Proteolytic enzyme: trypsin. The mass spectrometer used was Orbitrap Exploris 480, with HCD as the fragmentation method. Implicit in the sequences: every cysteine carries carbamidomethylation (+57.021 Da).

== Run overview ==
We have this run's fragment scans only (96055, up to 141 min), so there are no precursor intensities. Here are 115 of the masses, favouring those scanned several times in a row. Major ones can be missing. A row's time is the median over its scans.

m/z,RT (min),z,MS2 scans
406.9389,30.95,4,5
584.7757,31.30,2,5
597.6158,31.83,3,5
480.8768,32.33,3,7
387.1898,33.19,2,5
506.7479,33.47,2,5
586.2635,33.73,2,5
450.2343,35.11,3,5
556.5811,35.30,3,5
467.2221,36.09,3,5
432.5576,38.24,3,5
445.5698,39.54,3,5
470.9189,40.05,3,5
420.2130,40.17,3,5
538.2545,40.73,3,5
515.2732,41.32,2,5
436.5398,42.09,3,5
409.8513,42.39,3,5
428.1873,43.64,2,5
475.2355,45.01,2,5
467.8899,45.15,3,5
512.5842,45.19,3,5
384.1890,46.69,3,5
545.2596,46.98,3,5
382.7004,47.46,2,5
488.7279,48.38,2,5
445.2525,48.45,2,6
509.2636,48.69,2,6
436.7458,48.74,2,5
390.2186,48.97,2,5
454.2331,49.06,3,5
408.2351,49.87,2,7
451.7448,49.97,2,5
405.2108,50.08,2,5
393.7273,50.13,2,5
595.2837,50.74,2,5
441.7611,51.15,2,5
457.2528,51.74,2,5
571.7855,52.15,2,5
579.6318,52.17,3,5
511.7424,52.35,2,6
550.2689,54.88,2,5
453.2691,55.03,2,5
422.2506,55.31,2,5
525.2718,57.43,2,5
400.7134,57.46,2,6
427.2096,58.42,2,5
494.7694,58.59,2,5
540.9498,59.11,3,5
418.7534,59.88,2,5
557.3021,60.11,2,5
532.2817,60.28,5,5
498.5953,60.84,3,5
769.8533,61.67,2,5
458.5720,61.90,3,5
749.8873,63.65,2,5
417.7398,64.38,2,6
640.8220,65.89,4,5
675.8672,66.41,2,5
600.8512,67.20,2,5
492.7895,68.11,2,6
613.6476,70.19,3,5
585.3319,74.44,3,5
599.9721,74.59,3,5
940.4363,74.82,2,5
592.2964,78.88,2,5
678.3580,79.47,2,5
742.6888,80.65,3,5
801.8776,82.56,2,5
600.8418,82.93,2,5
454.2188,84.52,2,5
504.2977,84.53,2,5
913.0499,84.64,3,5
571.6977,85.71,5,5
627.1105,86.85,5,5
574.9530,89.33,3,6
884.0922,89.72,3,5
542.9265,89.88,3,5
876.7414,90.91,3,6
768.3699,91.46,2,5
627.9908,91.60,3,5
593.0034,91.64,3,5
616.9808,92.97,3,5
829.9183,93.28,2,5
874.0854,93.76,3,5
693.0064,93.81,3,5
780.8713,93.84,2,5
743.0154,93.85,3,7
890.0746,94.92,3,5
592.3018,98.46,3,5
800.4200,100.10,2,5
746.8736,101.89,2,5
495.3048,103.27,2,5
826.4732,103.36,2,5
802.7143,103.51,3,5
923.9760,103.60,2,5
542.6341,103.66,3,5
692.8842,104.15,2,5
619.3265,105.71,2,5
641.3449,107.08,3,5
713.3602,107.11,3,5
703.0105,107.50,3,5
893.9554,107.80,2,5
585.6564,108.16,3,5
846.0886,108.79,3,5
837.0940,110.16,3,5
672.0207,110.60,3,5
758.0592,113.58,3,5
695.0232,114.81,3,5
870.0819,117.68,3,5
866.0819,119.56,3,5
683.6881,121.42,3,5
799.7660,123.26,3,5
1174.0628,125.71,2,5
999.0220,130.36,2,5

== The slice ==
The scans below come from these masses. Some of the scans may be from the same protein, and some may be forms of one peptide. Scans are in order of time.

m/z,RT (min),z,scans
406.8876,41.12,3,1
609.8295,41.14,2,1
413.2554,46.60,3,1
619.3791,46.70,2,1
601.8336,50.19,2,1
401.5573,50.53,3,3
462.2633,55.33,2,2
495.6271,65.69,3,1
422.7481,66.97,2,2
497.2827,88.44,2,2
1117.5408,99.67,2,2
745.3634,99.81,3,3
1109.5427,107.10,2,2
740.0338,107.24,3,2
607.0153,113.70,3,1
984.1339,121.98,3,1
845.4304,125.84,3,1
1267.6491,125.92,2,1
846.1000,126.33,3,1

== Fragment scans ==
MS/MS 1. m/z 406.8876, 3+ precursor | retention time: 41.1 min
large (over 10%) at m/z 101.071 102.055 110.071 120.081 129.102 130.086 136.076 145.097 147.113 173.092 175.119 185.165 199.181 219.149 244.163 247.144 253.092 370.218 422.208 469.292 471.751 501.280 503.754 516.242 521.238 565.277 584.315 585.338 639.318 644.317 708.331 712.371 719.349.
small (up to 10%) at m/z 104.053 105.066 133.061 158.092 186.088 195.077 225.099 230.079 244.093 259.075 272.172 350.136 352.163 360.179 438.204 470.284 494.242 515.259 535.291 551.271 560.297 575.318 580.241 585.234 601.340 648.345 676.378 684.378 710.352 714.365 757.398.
Best hit: VIGGALKEEM[+15.9949]R
Reliability: 90%
Ions assigned:
| m/z | ion |
|---|---|
| 102.055 | Imm-E |
| 104.053 | Imm-M |
| 158.092 | y1-NH3 |
| 175.119 | y1 |
| 185.165 | a2 |
| 471.751 | y9-CH4SO(2+) |
| 503.754 | y9(2+) |
| 516.242 | y4-CH4SO |
| 560.297 | y10(2+) |
| 580.241 | y4 |
| 708.331 | y5 |

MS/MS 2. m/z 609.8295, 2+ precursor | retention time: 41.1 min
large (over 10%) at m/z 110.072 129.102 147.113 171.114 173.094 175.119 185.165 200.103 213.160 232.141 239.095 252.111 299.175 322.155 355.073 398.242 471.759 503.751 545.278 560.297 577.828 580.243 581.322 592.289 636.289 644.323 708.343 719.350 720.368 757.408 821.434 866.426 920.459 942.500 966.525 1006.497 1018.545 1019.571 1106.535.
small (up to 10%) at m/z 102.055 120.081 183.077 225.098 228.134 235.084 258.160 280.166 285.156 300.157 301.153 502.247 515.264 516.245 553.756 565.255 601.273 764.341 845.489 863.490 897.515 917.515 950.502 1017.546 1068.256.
Same neutral mass as scan 1, in a different charge state and at about the same time. Recurring here: scan 1's y1, y4, y5, y9(2+) and y10(2+).
Best hit: VIGGALKEEM[+15.9949]R
Reliability: 99%
Ions assigned:
| m/z | ion |
|---|---|
| 102.055 | Imm-E |
| 175.119 | y1 |
| 185.165 | a2 |
| 213.160 | b2 |
| 228.134 | internal-IGG |
| 322.155 | y2 |
| 398.242 | b5 |
| 503.751 | y9(2+) |
| 516.245 | y4-CH4SO |
| 560.297 | y10(2+) |
| 577.828 | parent-CH4SO(2+) |
| 580.243 | y4 |
| 708.343 | y5 |
| 821.434 | y6 |
| 897.515 | b9 |
| 942.500 | y9-CH4SO |
| 1006.497 | y9 |

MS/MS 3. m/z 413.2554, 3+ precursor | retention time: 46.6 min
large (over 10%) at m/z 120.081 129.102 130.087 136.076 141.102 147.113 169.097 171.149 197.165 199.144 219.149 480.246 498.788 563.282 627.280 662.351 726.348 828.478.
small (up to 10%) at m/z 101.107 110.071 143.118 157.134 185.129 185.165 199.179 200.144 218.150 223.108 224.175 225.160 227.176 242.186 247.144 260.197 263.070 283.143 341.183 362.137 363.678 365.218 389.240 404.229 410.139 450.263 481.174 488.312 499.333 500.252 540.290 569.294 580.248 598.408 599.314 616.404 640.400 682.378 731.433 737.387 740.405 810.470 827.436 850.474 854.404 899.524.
Best hit: KIPAPDKVEIK
Reliability: 99%
Ions assigned:
| m/z | ion |
|---|---|
| 101.107 | a1 |
| 129.102 | y1-H2O |
| 130.087 | y1-NH3 |
| 147.113 | y1 |
| 224.175 | b2-H2O |
| 225.160 | b2-NH3 |
| 242.186 | b2 |
| 260.197 | y2 |
| 389.240 | y3 |
| 450.263 | y8(2+) |
| 488.312 | y4 |
| 498.788 | y9(2+) |
| 616.404 | y5 |
| 731.433 | y6 |
| 810.470 | y7-H2O |
| 828.478 | y7 |
| 899.524 | y8 |
Apparently also in the isolation window: VVM[+15.9949]DFAK, 2+, precursor 413.21. Ions: b2 199.144, y2 218.150, y3 365.218, y4 480.246, y5 627.280, y6 726.348

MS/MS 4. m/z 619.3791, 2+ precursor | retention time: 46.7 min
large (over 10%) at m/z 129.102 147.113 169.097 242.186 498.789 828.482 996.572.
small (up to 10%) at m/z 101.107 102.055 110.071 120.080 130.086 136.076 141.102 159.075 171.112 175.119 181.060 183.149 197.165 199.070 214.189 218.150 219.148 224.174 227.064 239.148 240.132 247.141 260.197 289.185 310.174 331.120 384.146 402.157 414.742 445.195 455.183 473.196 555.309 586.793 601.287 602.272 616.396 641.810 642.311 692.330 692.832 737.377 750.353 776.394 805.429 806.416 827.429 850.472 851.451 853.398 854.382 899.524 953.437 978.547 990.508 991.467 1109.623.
The same neutral mass as scan 3, in a different charge state and at about the same time. Shared peaks include that scan's b2, y1, y2, y5, y7, y8 and y9(2+).
Best hit: KIPAPDKVEIK
Reliability: 99%
Ions assigned:
| m/z | ion |
|---|---|
| 101.107 | a1 |
| 102.055 | Imm-E |
| 129.102 | y1-H2O |
| 130.086 | y1-NH3 |
| 147.113 | y1 |
| 214.189 | a2 |
| 224.174 | b2-H2O |
| 242.186 | b2 |
| 260.197 | y2 |
| 414.742 | y7(2+) |
| 498.789 | y9(2+) |
| 616.396 | y5 |
| 828.482 | y7 |
| 899.524 | y8 |
| 996.572 | y9 |

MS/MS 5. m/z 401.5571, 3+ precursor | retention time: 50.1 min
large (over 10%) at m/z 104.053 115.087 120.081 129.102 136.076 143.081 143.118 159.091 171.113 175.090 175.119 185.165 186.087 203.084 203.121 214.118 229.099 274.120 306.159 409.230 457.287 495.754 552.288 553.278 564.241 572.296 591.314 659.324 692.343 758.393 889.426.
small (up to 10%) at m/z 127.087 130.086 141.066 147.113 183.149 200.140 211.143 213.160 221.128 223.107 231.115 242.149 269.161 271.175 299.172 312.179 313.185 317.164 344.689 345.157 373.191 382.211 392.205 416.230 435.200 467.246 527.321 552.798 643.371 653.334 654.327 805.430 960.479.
Against scan 1, this peptide measures about 15.99 Da lighter. Shared peaks include scan 1's y1. Shifted by that mass, divided by the ion's charge: scan 1's y4 to 564.241, y5 to 692.343, y9(2+) to 495.754, y10(2+) to 552.288.
Best hit: VIGGALKEEMR
Reliability: 99%
Ions assigned:
| m/z | ion |
|---|---|
| 104.053 | Imm-M |
| 175.119 | y1 |
| 185.165 | a2 |
| 186.087 | internal-GGA |
| 213.160 | b2 |
| 299.172 | internal-IGGA |
| 306.159 | y2 |
| 435.200 | y3 |
| 467.246 | y8(2+) |
| 495.754 | y9(2+) |
| 552.288 | y10(2+) |
| 564.241 | y4 |
| 692.343 | y5 |
| 805.430 | y6 |
Apparently also in the isolation window: VAAAMVSYPHR, 3+, precursor 401.21. Ions: b2 171.113, b3 242.149, y2 312.179, b4 313.185, y3 409.230, y4 572.296, y5 659.324, y6 758.393

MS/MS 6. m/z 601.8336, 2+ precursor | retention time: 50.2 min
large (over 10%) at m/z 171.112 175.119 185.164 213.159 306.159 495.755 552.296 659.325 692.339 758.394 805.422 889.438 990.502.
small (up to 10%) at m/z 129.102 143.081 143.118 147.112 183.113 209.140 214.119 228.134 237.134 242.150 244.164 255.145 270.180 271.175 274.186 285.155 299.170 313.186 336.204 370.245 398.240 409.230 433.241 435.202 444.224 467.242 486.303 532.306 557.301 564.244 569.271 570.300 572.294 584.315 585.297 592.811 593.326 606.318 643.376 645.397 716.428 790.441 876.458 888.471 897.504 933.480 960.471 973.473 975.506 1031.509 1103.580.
The same neutral mass as scan 5, at another charge and at about the same time. Shared peaks include scan 5's y2, y3, y4, y5, y6, y8(2+), y9(2+) and y10(2+).
Best hit: VIGGALKEEMR
Reliability: 99%
Ions assigned:
| m/z | ion |
|---|---|
| 175.119 | y1 |
| 185.164 | a2 |
| 213.159 | b2 |
| 228.134 | internal-IGG |
| 270.180 | b3 |
| 299.170 | internal-IGGA |
| 306.159 | y2 |
| 370.245 | a5 |
| 398.240 | b5 |
| 435.202 | y3 |
| 467.242 | y8(2+) |
| 495.755 | y9(2+) |
| 552.296 | y10(2+) |
| 564.244 | y4 |
| 692.339 | y5 |
| 805.422 | y6 |
| 876.458 | y7 |
| 897.504 | b9 |
| 933.480 | y8 |
| 973.473 | y9-NH3 |
| 990.502 | y9 |
| 1103.580 | y10 |
Apparently also in the isolation window: VAAAMVSYPHR, 2+, precursor 601.31. Ions: b2 171.112, b3 242.150, b4 313.186, y3 409.230, b5 444.224, y4 572.294, y5 659.325, y6 758.394, y7 889.438, y8 960.471, y9 1031.509

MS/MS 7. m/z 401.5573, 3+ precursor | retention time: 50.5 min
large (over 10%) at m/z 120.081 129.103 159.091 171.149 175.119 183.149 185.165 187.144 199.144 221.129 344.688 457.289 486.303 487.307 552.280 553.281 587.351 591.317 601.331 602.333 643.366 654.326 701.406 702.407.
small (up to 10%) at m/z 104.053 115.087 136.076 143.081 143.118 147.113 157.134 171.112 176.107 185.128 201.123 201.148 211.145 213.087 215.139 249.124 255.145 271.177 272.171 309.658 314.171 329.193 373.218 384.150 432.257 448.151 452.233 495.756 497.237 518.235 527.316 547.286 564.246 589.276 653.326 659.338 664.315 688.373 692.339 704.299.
Same precursor as scan 5 and at about the same time. Recurring here: scan 5's y1, y4, y5 and y9(2+).
Best hit: VIGGALKEEMR
Reliability: 90%
Ions assigned:
| m/z | ion |
|---|---|
| 104.053 | Imm-M |
| 175.119 | y1 |
| 185.165 | a2 |
| 495.756 | y9(2+) |
| 564.246 | y4 |
| 692.339 | y5 |

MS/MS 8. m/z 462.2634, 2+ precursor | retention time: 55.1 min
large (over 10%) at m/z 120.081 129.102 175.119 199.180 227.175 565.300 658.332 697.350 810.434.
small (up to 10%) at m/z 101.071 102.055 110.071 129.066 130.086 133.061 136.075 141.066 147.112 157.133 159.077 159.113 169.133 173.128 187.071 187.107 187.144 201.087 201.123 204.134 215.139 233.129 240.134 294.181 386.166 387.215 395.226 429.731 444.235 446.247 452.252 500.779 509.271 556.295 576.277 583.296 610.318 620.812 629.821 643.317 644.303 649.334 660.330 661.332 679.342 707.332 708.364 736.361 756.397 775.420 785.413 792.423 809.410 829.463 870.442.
Best hit: LLSTGGTFK
Reliability: 99%
Ions assigned:
| m/z | ion |
|---|---|
| 120.081 | Imm-F |
| 129.102 | y1-H2O |
| 130.086 | y1-NH3 |
| 141.066 | internal-TG-H2O |
| 147.112 | y1 |
| 159.077 | internal-TG |
| 173.128 | internal-LS-CO |
| 199.180 | a2 |
| 201.123 | internal-LS |
| 227.175 | b2 |
| 294.181 | y2 |
| 395.226 | y3 |
| 452.252 | y4 |
| 509.271 | y5 |
| 610.318 | y6 |
| 679.342 | y7-H2O |
| 697.350 | y7 |
| 792.423 | y8-H2O |
| 810.434 | y8 |

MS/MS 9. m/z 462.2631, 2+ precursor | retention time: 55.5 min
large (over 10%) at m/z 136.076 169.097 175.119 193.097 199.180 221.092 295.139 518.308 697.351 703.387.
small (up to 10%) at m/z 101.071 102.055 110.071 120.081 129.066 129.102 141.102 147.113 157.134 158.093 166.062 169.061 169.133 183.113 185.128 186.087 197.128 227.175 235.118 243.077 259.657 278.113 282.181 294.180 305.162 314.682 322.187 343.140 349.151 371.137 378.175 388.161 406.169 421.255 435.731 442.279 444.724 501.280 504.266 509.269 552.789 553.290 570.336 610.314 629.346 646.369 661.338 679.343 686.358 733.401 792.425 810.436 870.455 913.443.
The same precursor as scan 8 and at about the same time. Recurring here: that scan's b2, y1, y2, y5, y6, y7 and y8.
Best hit: LLSTGGTFK
Reliability: 99%
Ions assigned:
| m/z | ion |
|---|---|
| 120.081 | Imm-F |
| 129.102 | y1-H2O |
| 147.113 | y1 |
| 199.180 | a2 |
| 227.175 | b2 |
| 294.180 | y2 |
| 509.269 | y5 |
| 610.314 | y6 |
| 679.343 | y7-H2O |
| 697.351 | y7 |
| 792.425 | y8-H2O |
| 810.436 | y8 |
Apparently also in the isolation window: GYGQPVFR, 2+, precursor 462.24. Ions: y1 175.119, b2 221.092, b3 278.113, y2 322.187, b4 406.169, y3 421.255, y4 518.308, y5 646.369, y6 703.387

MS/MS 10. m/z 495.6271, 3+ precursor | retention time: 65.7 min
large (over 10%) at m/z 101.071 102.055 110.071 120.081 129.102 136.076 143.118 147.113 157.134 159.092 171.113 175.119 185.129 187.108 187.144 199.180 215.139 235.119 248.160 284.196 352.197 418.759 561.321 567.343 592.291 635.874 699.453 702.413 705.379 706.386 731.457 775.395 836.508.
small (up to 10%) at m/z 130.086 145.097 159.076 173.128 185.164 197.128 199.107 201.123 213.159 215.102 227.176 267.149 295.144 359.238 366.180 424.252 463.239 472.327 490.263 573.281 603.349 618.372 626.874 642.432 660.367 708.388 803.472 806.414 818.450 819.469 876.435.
Best hit: TLHPTVHGGLLAIR
Reliability: 99%
Ions assigned:
| m/z | ion |
|---|---|
| 110.071 | Imm-H |
| 143.118 | internal-GL-CO |
| 157.134 | internal-LA-CO |
| 171.113 | internal-GL |
| 173.128 | internal-TV-CO |
| 175.119 | y1 |
| 185.129 | internal-LA |
| 187.144 | a2 |
| 197.128 | b2-H2O |
| 199.107 | internal-PT |
| 199.180 | internal-LL-CO |
| 201.123 | internal-TV |
| 215.139 | b2 |
| 227.176 | internal-LL |
| 235.119 | internal-HP |
| 284.196 | internal-GLL |
| 352.197 | b3 |
| 359.238 | y3 |
| 418.759 | y8(2+) |
| 424.252 | y12(3+) |
| 472.327 | y4 |
| 567.343 | y11(2+) |
| 635.874 | y12(2+) |
| 642.432 | y6 |
| 699.453 | y7 |
| 836.508 | y8 |

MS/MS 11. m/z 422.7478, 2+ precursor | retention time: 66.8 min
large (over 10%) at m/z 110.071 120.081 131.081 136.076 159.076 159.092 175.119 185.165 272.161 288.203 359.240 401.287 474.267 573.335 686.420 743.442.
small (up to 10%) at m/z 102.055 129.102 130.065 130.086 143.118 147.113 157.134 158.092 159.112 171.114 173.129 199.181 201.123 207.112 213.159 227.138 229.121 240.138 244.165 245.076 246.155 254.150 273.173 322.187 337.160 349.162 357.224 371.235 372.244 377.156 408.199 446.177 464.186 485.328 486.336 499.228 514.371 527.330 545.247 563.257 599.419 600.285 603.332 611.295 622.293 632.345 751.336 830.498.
Best hit: TGIVDLAR
Reliability: 99%
Ions assigned:
| m/z | ion |
|---|---|
| 131.081 | a2 |
| 143.118 | internal-GI-CO |
| 158.092 | y1-NH3 |
| 159.076 | b2 |
| 171.114 | internal-GI |
| 175.119 | y1 |
| 185.165 | internal-IV-CO |
| 213.159 | internal-IV |
| 229.121 | y4-NH3(2+) |
| 244.165 | a3 |
| 246.155 | y2 |
| 254.150 | b3-H2O |
| 272.161 | b3 |
| 359.240 | y3 |
| 474.267 | y4 |
| 573.335 | y5 |
| 686.420 | y6 |
| 743.442 | y7 |

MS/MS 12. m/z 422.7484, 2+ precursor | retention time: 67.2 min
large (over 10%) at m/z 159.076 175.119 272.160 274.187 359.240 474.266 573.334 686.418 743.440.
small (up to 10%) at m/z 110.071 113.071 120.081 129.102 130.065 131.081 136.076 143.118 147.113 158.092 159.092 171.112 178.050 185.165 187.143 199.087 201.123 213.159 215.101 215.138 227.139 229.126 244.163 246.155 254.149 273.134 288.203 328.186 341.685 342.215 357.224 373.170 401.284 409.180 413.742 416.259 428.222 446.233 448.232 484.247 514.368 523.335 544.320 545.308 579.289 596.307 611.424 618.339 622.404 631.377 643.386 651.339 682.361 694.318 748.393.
Same precursor as scan 11 and at about the same time. Shared peaks include scan 11's b3, y1, y2, y3, y4, y5, y6 and y7.
Best hit: TGIVDLAR
Reliability: 99%
Ions assigned:
| m/z | ion |
|---|---|
| 131.081 | a2 |
| 143.118 | internal-GI-CO |
| 158.092 | y1-NH3 |
| 159.076 | b2 |
| 171.112 | internal-GI |
| 175.119 | y1 |
| 185.165 | internal-IV-CO |
| 213.159 | internal-IV |
| 215.101 | internal-VD |
| 229.126 | y2-NH3 |
| 244.163 | a3 |
| 246.155 | y2 |
| 254.149 | b3-H2O |
| 272.160 | b3 |
| 328.186 | internal-IVD |
| 342.215 | y3-NH3 |
| 359.240 | y3 |
| 413.742 | parent-H2O(2+) |
| 474.266 | y4 |
| 573.334 | y5 |
| 686.418 | y6 |
| 743.440 | y7 |
Apparently also in the isolation window: GRVPIVVGAGALR, 3+, precursor 422.27. Ions: y2 288.203, y4 416.259, b5 523.335, y6 544.320, b6 622.404, y7 643.386

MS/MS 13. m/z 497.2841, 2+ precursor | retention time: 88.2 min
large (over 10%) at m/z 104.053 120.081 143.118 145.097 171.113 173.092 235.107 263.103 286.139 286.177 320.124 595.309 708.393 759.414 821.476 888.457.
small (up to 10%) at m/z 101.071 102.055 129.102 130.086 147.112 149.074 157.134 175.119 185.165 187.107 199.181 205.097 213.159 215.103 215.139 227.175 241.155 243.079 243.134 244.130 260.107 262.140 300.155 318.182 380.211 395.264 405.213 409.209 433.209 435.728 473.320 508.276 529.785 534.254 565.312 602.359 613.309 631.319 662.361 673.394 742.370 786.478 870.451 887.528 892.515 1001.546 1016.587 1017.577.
Best hit: TALISVFDK
Reliability: 50%
Close rivals: TALLSVFDK (prob. 50%)
Mass alone cannot separate the I and L versions.
Ions assigned, taking the likeliest candidate:
| m/z | ion |
|---|---|
| 120.081 | Imm-F |
| 129.102 | y1-H2O |
| 130.086 | y1-NH3 |
| 145.097 | a2 |
| 147.112 | y1 |
| 173.092 | b2 |
| 244.130 | y2-H2O |
| 262.140 | y2 |
| 286.177 | b3 |
| 409.209 | y3 |
| 508.276 | y4 |
| 595.309 | y5 |
| 708.393 | y6 |
| 821.476 | y7 |
| 892.515 | y8 |
Apparently also in the isolation window: AVDFGIEPPRFDK, 3+, precursor 497.59. Ions: b2 171.113, b3 286.139, b4 433.209, y4 565.312, y5 662.361, y6 759.414, y7 888.457, y8 1001.546

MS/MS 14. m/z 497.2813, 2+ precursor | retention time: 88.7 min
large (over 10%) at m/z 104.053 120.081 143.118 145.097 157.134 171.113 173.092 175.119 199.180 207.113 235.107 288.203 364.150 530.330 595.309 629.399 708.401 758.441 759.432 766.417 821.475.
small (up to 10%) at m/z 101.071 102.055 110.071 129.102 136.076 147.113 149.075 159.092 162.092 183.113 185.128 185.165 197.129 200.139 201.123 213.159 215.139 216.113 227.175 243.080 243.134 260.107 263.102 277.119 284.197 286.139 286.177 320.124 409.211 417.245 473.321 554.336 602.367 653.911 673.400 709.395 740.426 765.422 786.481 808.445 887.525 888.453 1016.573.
Best hit: TALISVFDK
Reliability: 45%
Close rivals: TALLSVFDK (prob. 45%)
Mass alone cannot separate the I and L versions.
Ions assigned, taking the likeliest candidate:
| m/z | ion |
|---|---|
| 120.081 | Imm-F |
| 129.102 | y1-H2O |
| 145.097 | a2 |
| 147.113 | y1 |
| 173.092 | b2 |
| 286.177 | b3 |
| 409.211 | y3 |
| 595.309 | y5 |
| 708.401 | y6 |
| 821.475 | y7 |
Apparently also in the isolation window: MQVIETLAEGLKR, 3+, precursor 496.61. Ions: y1 175.119, b2 260.107, y4 473.321, y5 602.367, y6 673.400, y7 786.481, y9 1016.573

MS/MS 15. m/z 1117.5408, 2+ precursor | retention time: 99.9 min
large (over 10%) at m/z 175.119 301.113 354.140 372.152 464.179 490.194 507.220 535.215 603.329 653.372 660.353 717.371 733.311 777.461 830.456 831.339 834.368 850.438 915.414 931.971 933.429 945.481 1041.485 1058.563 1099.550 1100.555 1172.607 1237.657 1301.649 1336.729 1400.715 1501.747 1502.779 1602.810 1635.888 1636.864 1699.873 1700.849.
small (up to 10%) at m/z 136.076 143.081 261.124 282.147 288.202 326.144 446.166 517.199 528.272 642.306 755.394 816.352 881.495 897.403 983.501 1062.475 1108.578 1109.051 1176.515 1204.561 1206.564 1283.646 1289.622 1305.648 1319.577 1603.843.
Best hit: AAGGDYPTTVENIDIGGPAM[+15.9949]IR
Reliability: 99%
Ions assigned:
| m/z | ion |
|---|---|
| 136.076 | Imm-Y |
| 143.081 | b2 |
| 175.119 | y1 |
| 261.124 | internal-YP |
| 288.202 | y2 |
| 301.113 | internal-AGGD |
| 354.140 | b5-H2O |
| 372.152 | b5 |
| 507.220 | a6 |
| 517.199 | b6-H2O |
| 535.215 | b6 |
| 603.329 | y5 |
| 642.306 | internal-PTTVEN |
| 653.372 | y7-CH4SO |
| 660.353 | y6 |
| 717.371 | y7 |
| 733.311 | b8 |
| 816.352 | b9-H2O |
| 830.456 | y8 |
| 834.368 | b9 |
| 850.438 | y16(2+) |
| 915.414 | b10-H2O |
| 931.971 | y17(2+) |
| 933.429 | b10 |
| 945.481 | y9 |
| 1058.563 | y10 |
| 1062.475 | b11 |
| 1172.607 | y11 |
| 1176.515 | b12 |
| 1237.657 | y12-CH4SO |
| 1283.646 | y12-H2O |
| 1301.649 | y12 |
| 1336.729 | y13-CH4SO |
| 1400.715 | y13 |
| 1602.810 | y15 |
| 1699.873 | y16 |

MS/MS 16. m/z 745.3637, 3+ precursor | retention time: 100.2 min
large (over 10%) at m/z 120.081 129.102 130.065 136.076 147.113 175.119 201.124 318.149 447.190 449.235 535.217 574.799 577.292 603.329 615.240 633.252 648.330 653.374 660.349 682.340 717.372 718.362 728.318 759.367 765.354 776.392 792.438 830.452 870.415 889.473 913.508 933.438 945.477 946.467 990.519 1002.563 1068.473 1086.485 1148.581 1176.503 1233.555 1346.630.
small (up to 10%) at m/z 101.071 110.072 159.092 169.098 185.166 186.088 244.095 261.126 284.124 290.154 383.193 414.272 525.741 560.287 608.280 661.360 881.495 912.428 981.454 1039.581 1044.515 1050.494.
The same neutral mass as scan 15, at another charge and at about the same time. Shared peaks include that scan's b10, b12, y1, y5, y6, y7, y8 and y9.
Best hit: AAGGDYPTTVENIDIGGPAM[+15.9949]IR
Reliability: 90%
Ions assigned:
| m/z | ion |
|---|---|
| 136.076 | Imm-Y |
| 175.119 | y1 |
| 186.088 | internal-AGG |
| 535.217 | b6 |
| 603.329 | y5 |
| 653.374 | y7-CH4SO |
| 660.349 | y6 |
| 717.372 | y7 |
| 830.452 | y8 |
| 933.438 | b10 |
| 945.477 | y9 |
| 1176.503 | b12 |
Apparently also in the isolation window: HPLSSQDFSSFLLQAQSSGAK, 3+, precursor 745.71. Ions: y1 147.113, y5 449.235, y6 577.292, y7 648.330, b7 765.354, y8 776.392, y9 889.473, y10 1002.563, b10 1086.485, b11 1233.555, b12 1346.630

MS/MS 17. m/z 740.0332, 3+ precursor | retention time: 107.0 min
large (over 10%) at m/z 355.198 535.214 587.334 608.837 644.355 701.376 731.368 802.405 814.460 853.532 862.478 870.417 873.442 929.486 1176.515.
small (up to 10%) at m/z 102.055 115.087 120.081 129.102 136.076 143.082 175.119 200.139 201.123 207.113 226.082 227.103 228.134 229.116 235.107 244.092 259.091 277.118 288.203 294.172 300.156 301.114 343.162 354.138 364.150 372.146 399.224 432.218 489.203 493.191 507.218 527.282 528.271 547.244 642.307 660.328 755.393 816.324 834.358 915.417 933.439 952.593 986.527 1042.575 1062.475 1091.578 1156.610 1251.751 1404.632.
Compared with scan 15, the neutral mass is about 15.99 Da lighter. The peaks in common include scan 15's b5, b6, b9, b10, b11, b12, y1 and y2. Shifted by that mass: scan 15's y5 to 587.334, y6 to 644.355, y7 to 701.376, y8 to 814.460, y9 to 929.486.
Best hit: AAGGDYPTTVENIDIGGPAMIR
Reliability: 99%
Ions assigned:
| m/z | ion |
|---|---|
| 102.055 | Imm-E |
| 115.087 | a2 |
| 136.076 | Imm-Y |
| 143.082 | b2 |
| 175.119 | y1 |
| 200.139 | internal-NI-CO |
| 201.123 | internal-TV |
| 226.082 | internal-EN-H2O |
| 228.134 | internal-NI |
| 244.092 | internal-EN |
| 288.203 | y2 |
| 294.172 | y5(2+) |
| 300.156 | internal-PTT |
| 301.114 | internal-AGGD |
| 343.162 | internal-VEN |
| 354.138 | b5-H2O |
| 372.146 | b5 |
| 399.224 | y8-NH3(2+) |
| 507.218 | a6 |
| 535.214 | b6 |
| 587.334 | y5 |
| 642.307 | internal-PTTVEN |
| 644.355 | y6 |
| 701.376 | y7 |
| 814.460 | y8 |
| 834.358 | b9 |
| 915.417 | b10-H2O |
| 929.486 | y9 |
| 933.439 | b10 |
| 1042.575 | y10 |
| 1062.475 | b11 |
| 1156.610 | y11 |
| 1176.515 | b12 |
| 1404.632 | b14 |
Apparently also in the isolation window: SFEELAAAIDGAER, 2+, precursor 739.86. Ions: b2 235.107, b3 364.150, y4 432.218, b4 493.191, y5 547.244, y6 660.328, y7 731.368, y8 802.405, y9 873.442, y10 986.527

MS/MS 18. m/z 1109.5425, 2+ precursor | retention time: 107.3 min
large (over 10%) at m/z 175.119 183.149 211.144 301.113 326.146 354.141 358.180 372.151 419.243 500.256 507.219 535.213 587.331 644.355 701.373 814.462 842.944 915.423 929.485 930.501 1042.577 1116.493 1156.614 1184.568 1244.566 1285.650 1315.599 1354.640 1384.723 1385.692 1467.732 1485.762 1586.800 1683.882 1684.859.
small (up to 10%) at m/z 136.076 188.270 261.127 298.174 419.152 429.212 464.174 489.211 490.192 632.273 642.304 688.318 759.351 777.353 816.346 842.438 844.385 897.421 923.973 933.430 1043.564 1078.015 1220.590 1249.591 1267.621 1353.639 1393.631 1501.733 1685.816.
Same neutral mass as scan 17, at another charge and at about the same time. The peaks in common include scan 17's y1, y5, y6, y7, y8, y9, y10 and y11.
Best hit: AAGGDYPTTVENIDIGGPAMIR
Reliability: 99%
Ions assigned:
| m/z | ion |
|---|---|
| 136.076 | Imm-Y |
| 175.119 | y1 |
| 301.113 | internal-AGGD |
| 354.141 | b5-H2O |
| 372.151 | b5 |
| 419.243 | y3 |
| 507.219 | a6 |
| 535.213 | b6 |
| 587.331 | y5 |
| 632.273 | b7 |
| 642.304 | internal-PTTVEN |
| 644.355 | y6 |
| 701.373 | y7 |
| 814.462 | y8 |
| 816.346 | b9-H2O |
| 842.438 | y16(2+) |
| 842.944 | y16(2+) iso1 |
| 915.423 | b10-H2O |
| 923.973 | y17(2+) |
| 929.485 | y9 |
| 933.430 | b10 |
| 1042.577 | y10 |
| 1156.614 | y11 |
| 1285.650 | y12 |
| 1384.723 | y13 |
| 1485.762 | y14 |
| 1586.800 | y15 |
| 1683.882 | y16 |

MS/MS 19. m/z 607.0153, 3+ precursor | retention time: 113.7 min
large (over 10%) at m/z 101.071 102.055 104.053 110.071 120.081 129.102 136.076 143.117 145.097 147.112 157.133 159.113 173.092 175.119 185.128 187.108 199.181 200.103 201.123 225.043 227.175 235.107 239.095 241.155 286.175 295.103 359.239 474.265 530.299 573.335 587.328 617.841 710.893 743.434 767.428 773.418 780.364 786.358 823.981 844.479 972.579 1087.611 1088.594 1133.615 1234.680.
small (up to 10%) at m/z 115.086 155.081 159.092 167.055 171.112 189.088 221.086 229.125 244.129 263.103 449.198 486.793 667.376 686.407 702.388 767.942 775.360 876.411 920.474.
Against scan 12, this peptide measures about 974.54 Da heavier. Shared peaks include that scan's y1, y3, y4, y5, y6 and y7. Shifted by that mass: that scan's b2 to 1133.615 (b11 here).
Best hit: TALISVFDKTGIVDLAR
Reliability: 99%
Ions assigned:
| m/z | ion |
|---|---|
| 120.081 | Imm-F |
| 143.117 | internal-GI-CO |
| 145.097 | a2 |
| 155.081 | b2-H2O |
| 157.133 | internal-AL-CO |
| 159.113 | internal-SV-CO |
| 171.112 | internal-GI |
| 173.092 | b2 |
| 175.119 | y1 |
| 185.128 | internal-AL |
| 187.108 | internal-SV |
| 199.181 | internal-LI-CO |
| 201.123 | internal-IS |
| 227.175 | internal-LI |
| 229.125 | y4-NH3(2+) |
| 235.107 | internal-FD-CO |
| 244.129 | internal-DK |
| 263.103 | internal-FD |
| 286.175 | b3 |
| 359.239 | y3 |
| 474.265 | y4 |
| 486.793 | y9(2+) |
| 573.335 | y5 |
| 617.841 | y11(2+) |
| 667.376 | y12(2+) |
| 686.407 | y6 |
| 702.388 | y13-NH3(2+) |
| 710.893 | y13(2+) |
| 743.434 | y7 |
| 767.428 | y14(2+) |
| 823.981 | y15(2+) |
| 844.479 | y8 |
| 972.579 | y9 |
| 1087.611 | y10 |
| 1133.615 | b11 |
| 1234.680 | y11 |

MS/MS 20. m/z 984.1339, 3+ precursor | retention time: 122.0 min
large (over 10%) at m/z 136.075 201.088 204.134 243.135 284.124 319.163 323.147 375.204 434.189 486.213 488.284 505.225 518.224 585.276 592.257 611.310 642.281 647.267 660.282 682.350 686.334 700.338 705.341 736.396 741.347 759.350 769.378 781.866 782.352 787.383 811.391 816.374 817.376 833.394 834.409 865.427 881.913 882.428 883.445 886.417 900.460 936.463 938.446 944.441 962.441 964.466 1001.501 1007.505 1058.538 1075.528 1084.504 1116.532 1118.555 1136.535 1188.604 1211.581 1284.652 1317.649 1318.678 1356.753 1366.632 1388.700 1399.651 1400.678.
Best hit: NHAYVTTLTDPADYAELLEQLSADDGK
Reliability: 99%
Ions assigned:
| m/z | ion |
|---|---|
| 136.075 | Imm-Y |
| 201.088 | internal-AE |
| 204.134 | y2 |
| 243.135 | internal-EL |
| 284.124 | internal-DPA |
| 319.163 | y3 |
| 323.147 | b3 |
| 434.189 | y4 |
| 486.213 | b4 |
| 505.225 | y5 |
| 518.224 | internal-PADYA |
| 585.276 | b5 |
| 592.257 | y6 |
| 647.267 | internal-PADYAE |
| 686.334 | b6 |
| 700.338 | b13(2+) |
| 705.341 | y7 |
| 781.866 | b14(2+) |
| 787.383 | b7 |
| 816.374 | y8-NH3 |
| 817.376 | b15(2+) |
| 833.394 | y8 |
| 881.913 | b16(2+) |
| 883.445 | b8-NH3 |
| 900.460 | b8 |
| 938.446 | b17(2+) |
| 944.441 | y9-H2O |
| 962.441 | y9 |
| 1001.501 | b9 |
| 1075.528 | y10 |
| 1116.532 | b10 |
| 1188.604 | y11 |
| 1317.649 | y12 |
| 1388.700 | y13 |
| 1399.651 | b13 |

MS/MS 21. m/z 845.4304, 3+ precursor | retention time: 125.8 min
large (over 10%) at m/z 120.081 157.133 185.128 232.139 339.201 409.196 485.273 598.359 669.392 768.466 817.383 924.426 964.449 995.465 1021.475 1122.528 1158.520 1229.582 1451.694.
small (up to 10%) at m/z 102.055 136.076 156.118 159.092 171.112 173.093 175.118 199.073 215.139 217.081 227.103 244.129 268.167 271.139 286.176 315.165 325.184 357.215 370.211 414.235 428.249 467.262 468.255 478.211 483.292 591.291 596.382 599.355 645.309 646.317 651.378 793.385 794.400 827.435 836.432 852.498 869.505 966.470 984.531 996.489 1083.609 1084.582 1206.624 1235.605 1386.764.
Best hit: TIAAAGLAVTDVSEITGFPEIMDGR
Reliability: 80%
Close rivals: AITAAGLAVTDVSEITGFPEIMDGR (prob. 10%)
Different peptides fit this precursor.
Ions assigned, taking the likeliest candidate:
| m/z | ion |
|---|---|
| 102.055 | Imm-E |
| 120.081 | Imm-F |
| 157.133 | internal-IA-CO |
| 171.112 | internal-GL |
| 175.118 | y1 |
| 185.128 | internal-IA |
| 199.073 | internal-TD-H2O |
| 215.139 | b2 |
| 217.081 | internal-TD |
| 227.103 | internal-PE |
| 232.139 | y2 |
| 268.167 | b3-H2O |
| 271.139 | internal-AAAG |
| 286.176 | b3 |
| 339.201 | b4-H2O |
| 357.215 | b4 |
| 409.196 | y7(2+) |
| 428.249 | b5 |
| 467.262 | b6-H2O |
| 478.211 | y4 |
| 485.273 | b6 |
| 591.291 | y5 |
| 598.359 | b7 |
| 651.378 | b8-H2O |
| 669.392 | b8 |
| 768.466 | b9 |
| 817.383 | y7 |
| 869.505 | b10 |
| 964.449 | y8 |
| 984.531 | b11 |
| 1021.475 | y9 |
| 1083.609 | b12 |
| 1122.528 | y10 |
| 1235.605 | y11 |
| 1451.694 | y13 |

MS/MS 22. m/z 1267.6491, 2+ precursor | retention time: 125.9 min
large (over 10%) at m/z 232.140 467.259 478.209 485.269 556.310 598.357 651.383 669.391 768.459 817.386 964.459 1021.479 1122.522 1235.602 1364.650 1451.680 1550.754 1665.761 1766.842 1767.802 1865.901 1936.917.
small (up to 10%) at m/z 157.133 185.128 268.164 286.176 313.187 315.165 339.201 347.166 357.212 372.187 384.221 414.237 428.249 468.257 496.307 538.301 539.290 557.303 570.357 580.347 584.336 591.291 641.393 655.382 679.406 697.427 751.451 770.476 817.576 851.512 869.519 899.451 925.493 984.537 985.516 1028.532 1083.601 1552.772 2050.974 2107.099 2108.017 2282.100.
Best hit: TIAAAGLAVTDVSEITGFPEIMDGR
Reliability: 50%
Close rivals: AITAAGLAVTDVSEITGFPEIMDGR (prob. 35%)
Different peptides fit this precursor.
Ions assigned, taking the likeliest candidate:
| m/z | ion |
|---|---|
| 157.133 | internal-IA-CO |
| 185.128 | internal-IA |
| 232.140 | y2 |
| 268.164 | b3-H2O |
| 286.176 | b3 |
| 313.187 | internal-AAGL |
| 339.201 | b4-H2O |
| 347.166 | y3 |
| 357.212 | b4 |
| 428.249 | b5 |
| 467.259 | b6-H2O |
| 478.209 | y4 |
| 485.269 | b6 |
| 570.357 | a7 |
| 580.347 | b7-H2O |
| 591.291 | y5 |
| 598.357 | b7 |
| 641.393 | a8 |
| 651.383 | b8-H2O |
| 669.391 | b8 |
| 768.459 | b9 |
| 817.386 | y7 |
| 851.512 | b10-H2O |
| 869.519 | b10 |
| 964.459 | y8 |
| 984.537 | b11 |
| 1021.479 | y9 |
| 1083.601 | b12 |
| 1122.522 | y10 |
| 1235.602 | y11 |
| 1364.650 | y12 |
| 1451.680 | y13 |
| 1550.754 | y14 |
| 1665.761 | y15 |
| 1766.842 | y16 |
| 1865.901 | y17 |
| 1936.917 | y18 |

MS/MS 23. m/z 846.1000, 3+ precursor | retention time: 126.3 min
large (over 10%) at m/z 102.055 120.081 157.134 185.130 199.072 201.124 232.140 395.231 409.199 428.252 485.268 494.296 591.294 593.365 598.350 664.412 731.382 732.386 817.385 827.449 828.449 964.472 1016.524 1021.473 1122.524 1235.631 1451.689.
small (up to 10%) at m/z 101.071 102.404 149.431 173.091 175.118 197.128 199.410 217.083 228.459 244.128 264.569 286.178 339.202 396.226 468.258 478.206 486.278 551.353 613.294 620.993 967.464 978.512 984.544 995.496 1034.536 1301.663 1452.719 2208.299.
Best hit: AITAAGLAVTDVSEITGFPEIMDGR isolated at M+2
Reliability: 85%
Close rivals: TIAAAGLAVTDVSEITGFPEIMDGR isolated at M+2 (prob. 10%)
Different peptides fit this precursor.
Ions assigned, taking the likeliest candidate:
| m/z | ion |
|---|---|
| 102.055 | Imm-E |
| 120.081 | Imm-F |
| 157.134 | a2 |
| 173.091 | internal-TA |
| 175.118 | y1 |
| 185.130 | b2 |
| 199.072 | internal-TD-H2O |
| 201.124 | internal-VT |
| 217.083 | internal-TD |
| 232.140 | y2 |
| 244.128 | internal-TAA |
| 286.178 | b3 |
| 339.202 | b4-H2O |
| 409.199 | y7(2+) |
| 428.252 | b5 |
| 478.206 | y4 |
| 485.268 | b6 |
| 591.294 | y5 |
| 598.350 | b7 |
| 817.385 | y7 |
| 964.472 | y8 |
| 984.544 | b11 |
| 1016.524 | y19-H2O(2+) |
| 1021.473 | y9 |
| 1122.524 | y10 |
| 1235.631 | y11 |
| 1451.689 | y13 |

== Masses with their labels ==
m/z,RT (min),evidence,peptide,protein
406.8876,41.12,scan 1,VIGGALKEEM[+15.9949]R,purH
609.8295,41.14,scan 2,VIGGALKEEM[+15.9949]R,purH
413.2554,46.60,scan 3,KIPAPDKVEIK,purH
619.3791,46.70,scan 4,KIPAPDKVEIK,purH
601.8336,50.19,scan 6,VIGGALKEEMR,purH
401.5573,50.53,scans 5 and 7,VIGGALKEEMR,purH
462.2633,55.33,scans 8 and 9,LLSTGGTFK,purH
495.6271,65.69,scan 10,TLHPTVHGGLLAIR,purH
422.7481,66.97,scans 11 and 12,TGIVDLAR,purH
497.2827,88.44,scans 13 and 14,TALISVFDK (I or L uncertain),purH
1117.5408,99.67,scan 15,AAGGDYPTTVENIDIGGPAM[+15.9949]IR,purH
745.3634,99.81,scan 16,AAGGDYPTTVENIDIGGPAM[+15.9949]IR,purH
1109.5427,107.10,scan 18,AAGGDYPTTVENIDIGGPAMIR,purH
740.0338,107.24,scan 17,AAGGDYPTTVENIDIGGPAMIR,purH
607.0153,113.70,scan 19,TALISVFDKTGIVDLAR,purH
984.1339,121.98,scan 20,NHAYVTTLTDPADYAELLEQLSADDGK,purH
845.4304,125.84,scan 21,TIAAAGLAVTDVSEITGFPEIMDGR (uncertain),-
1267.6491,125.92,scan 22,TIAAAGLAVTDVSEITGFPEIMDGR (uncertain),-
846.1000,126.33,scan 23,AITAAGLAVTDVSEITGFPEIMDGR isolated at M+2,purH

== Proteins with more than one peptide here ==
- Scans 1, 2, 3, 4, 5, 6, 7, 8, 9, 10, 11, 12, 13, 14, 15, 16, 17, 18, 19, 20 and 23: 10 peptides of Bifunctional purine biosynthesis protein PurH (purH, Q1MA35, Rhizobium johnstonii). These scans cover residues 7-34, 43-76, 79-92, 124-145, 150-176 and 217-227 of its 538 residues.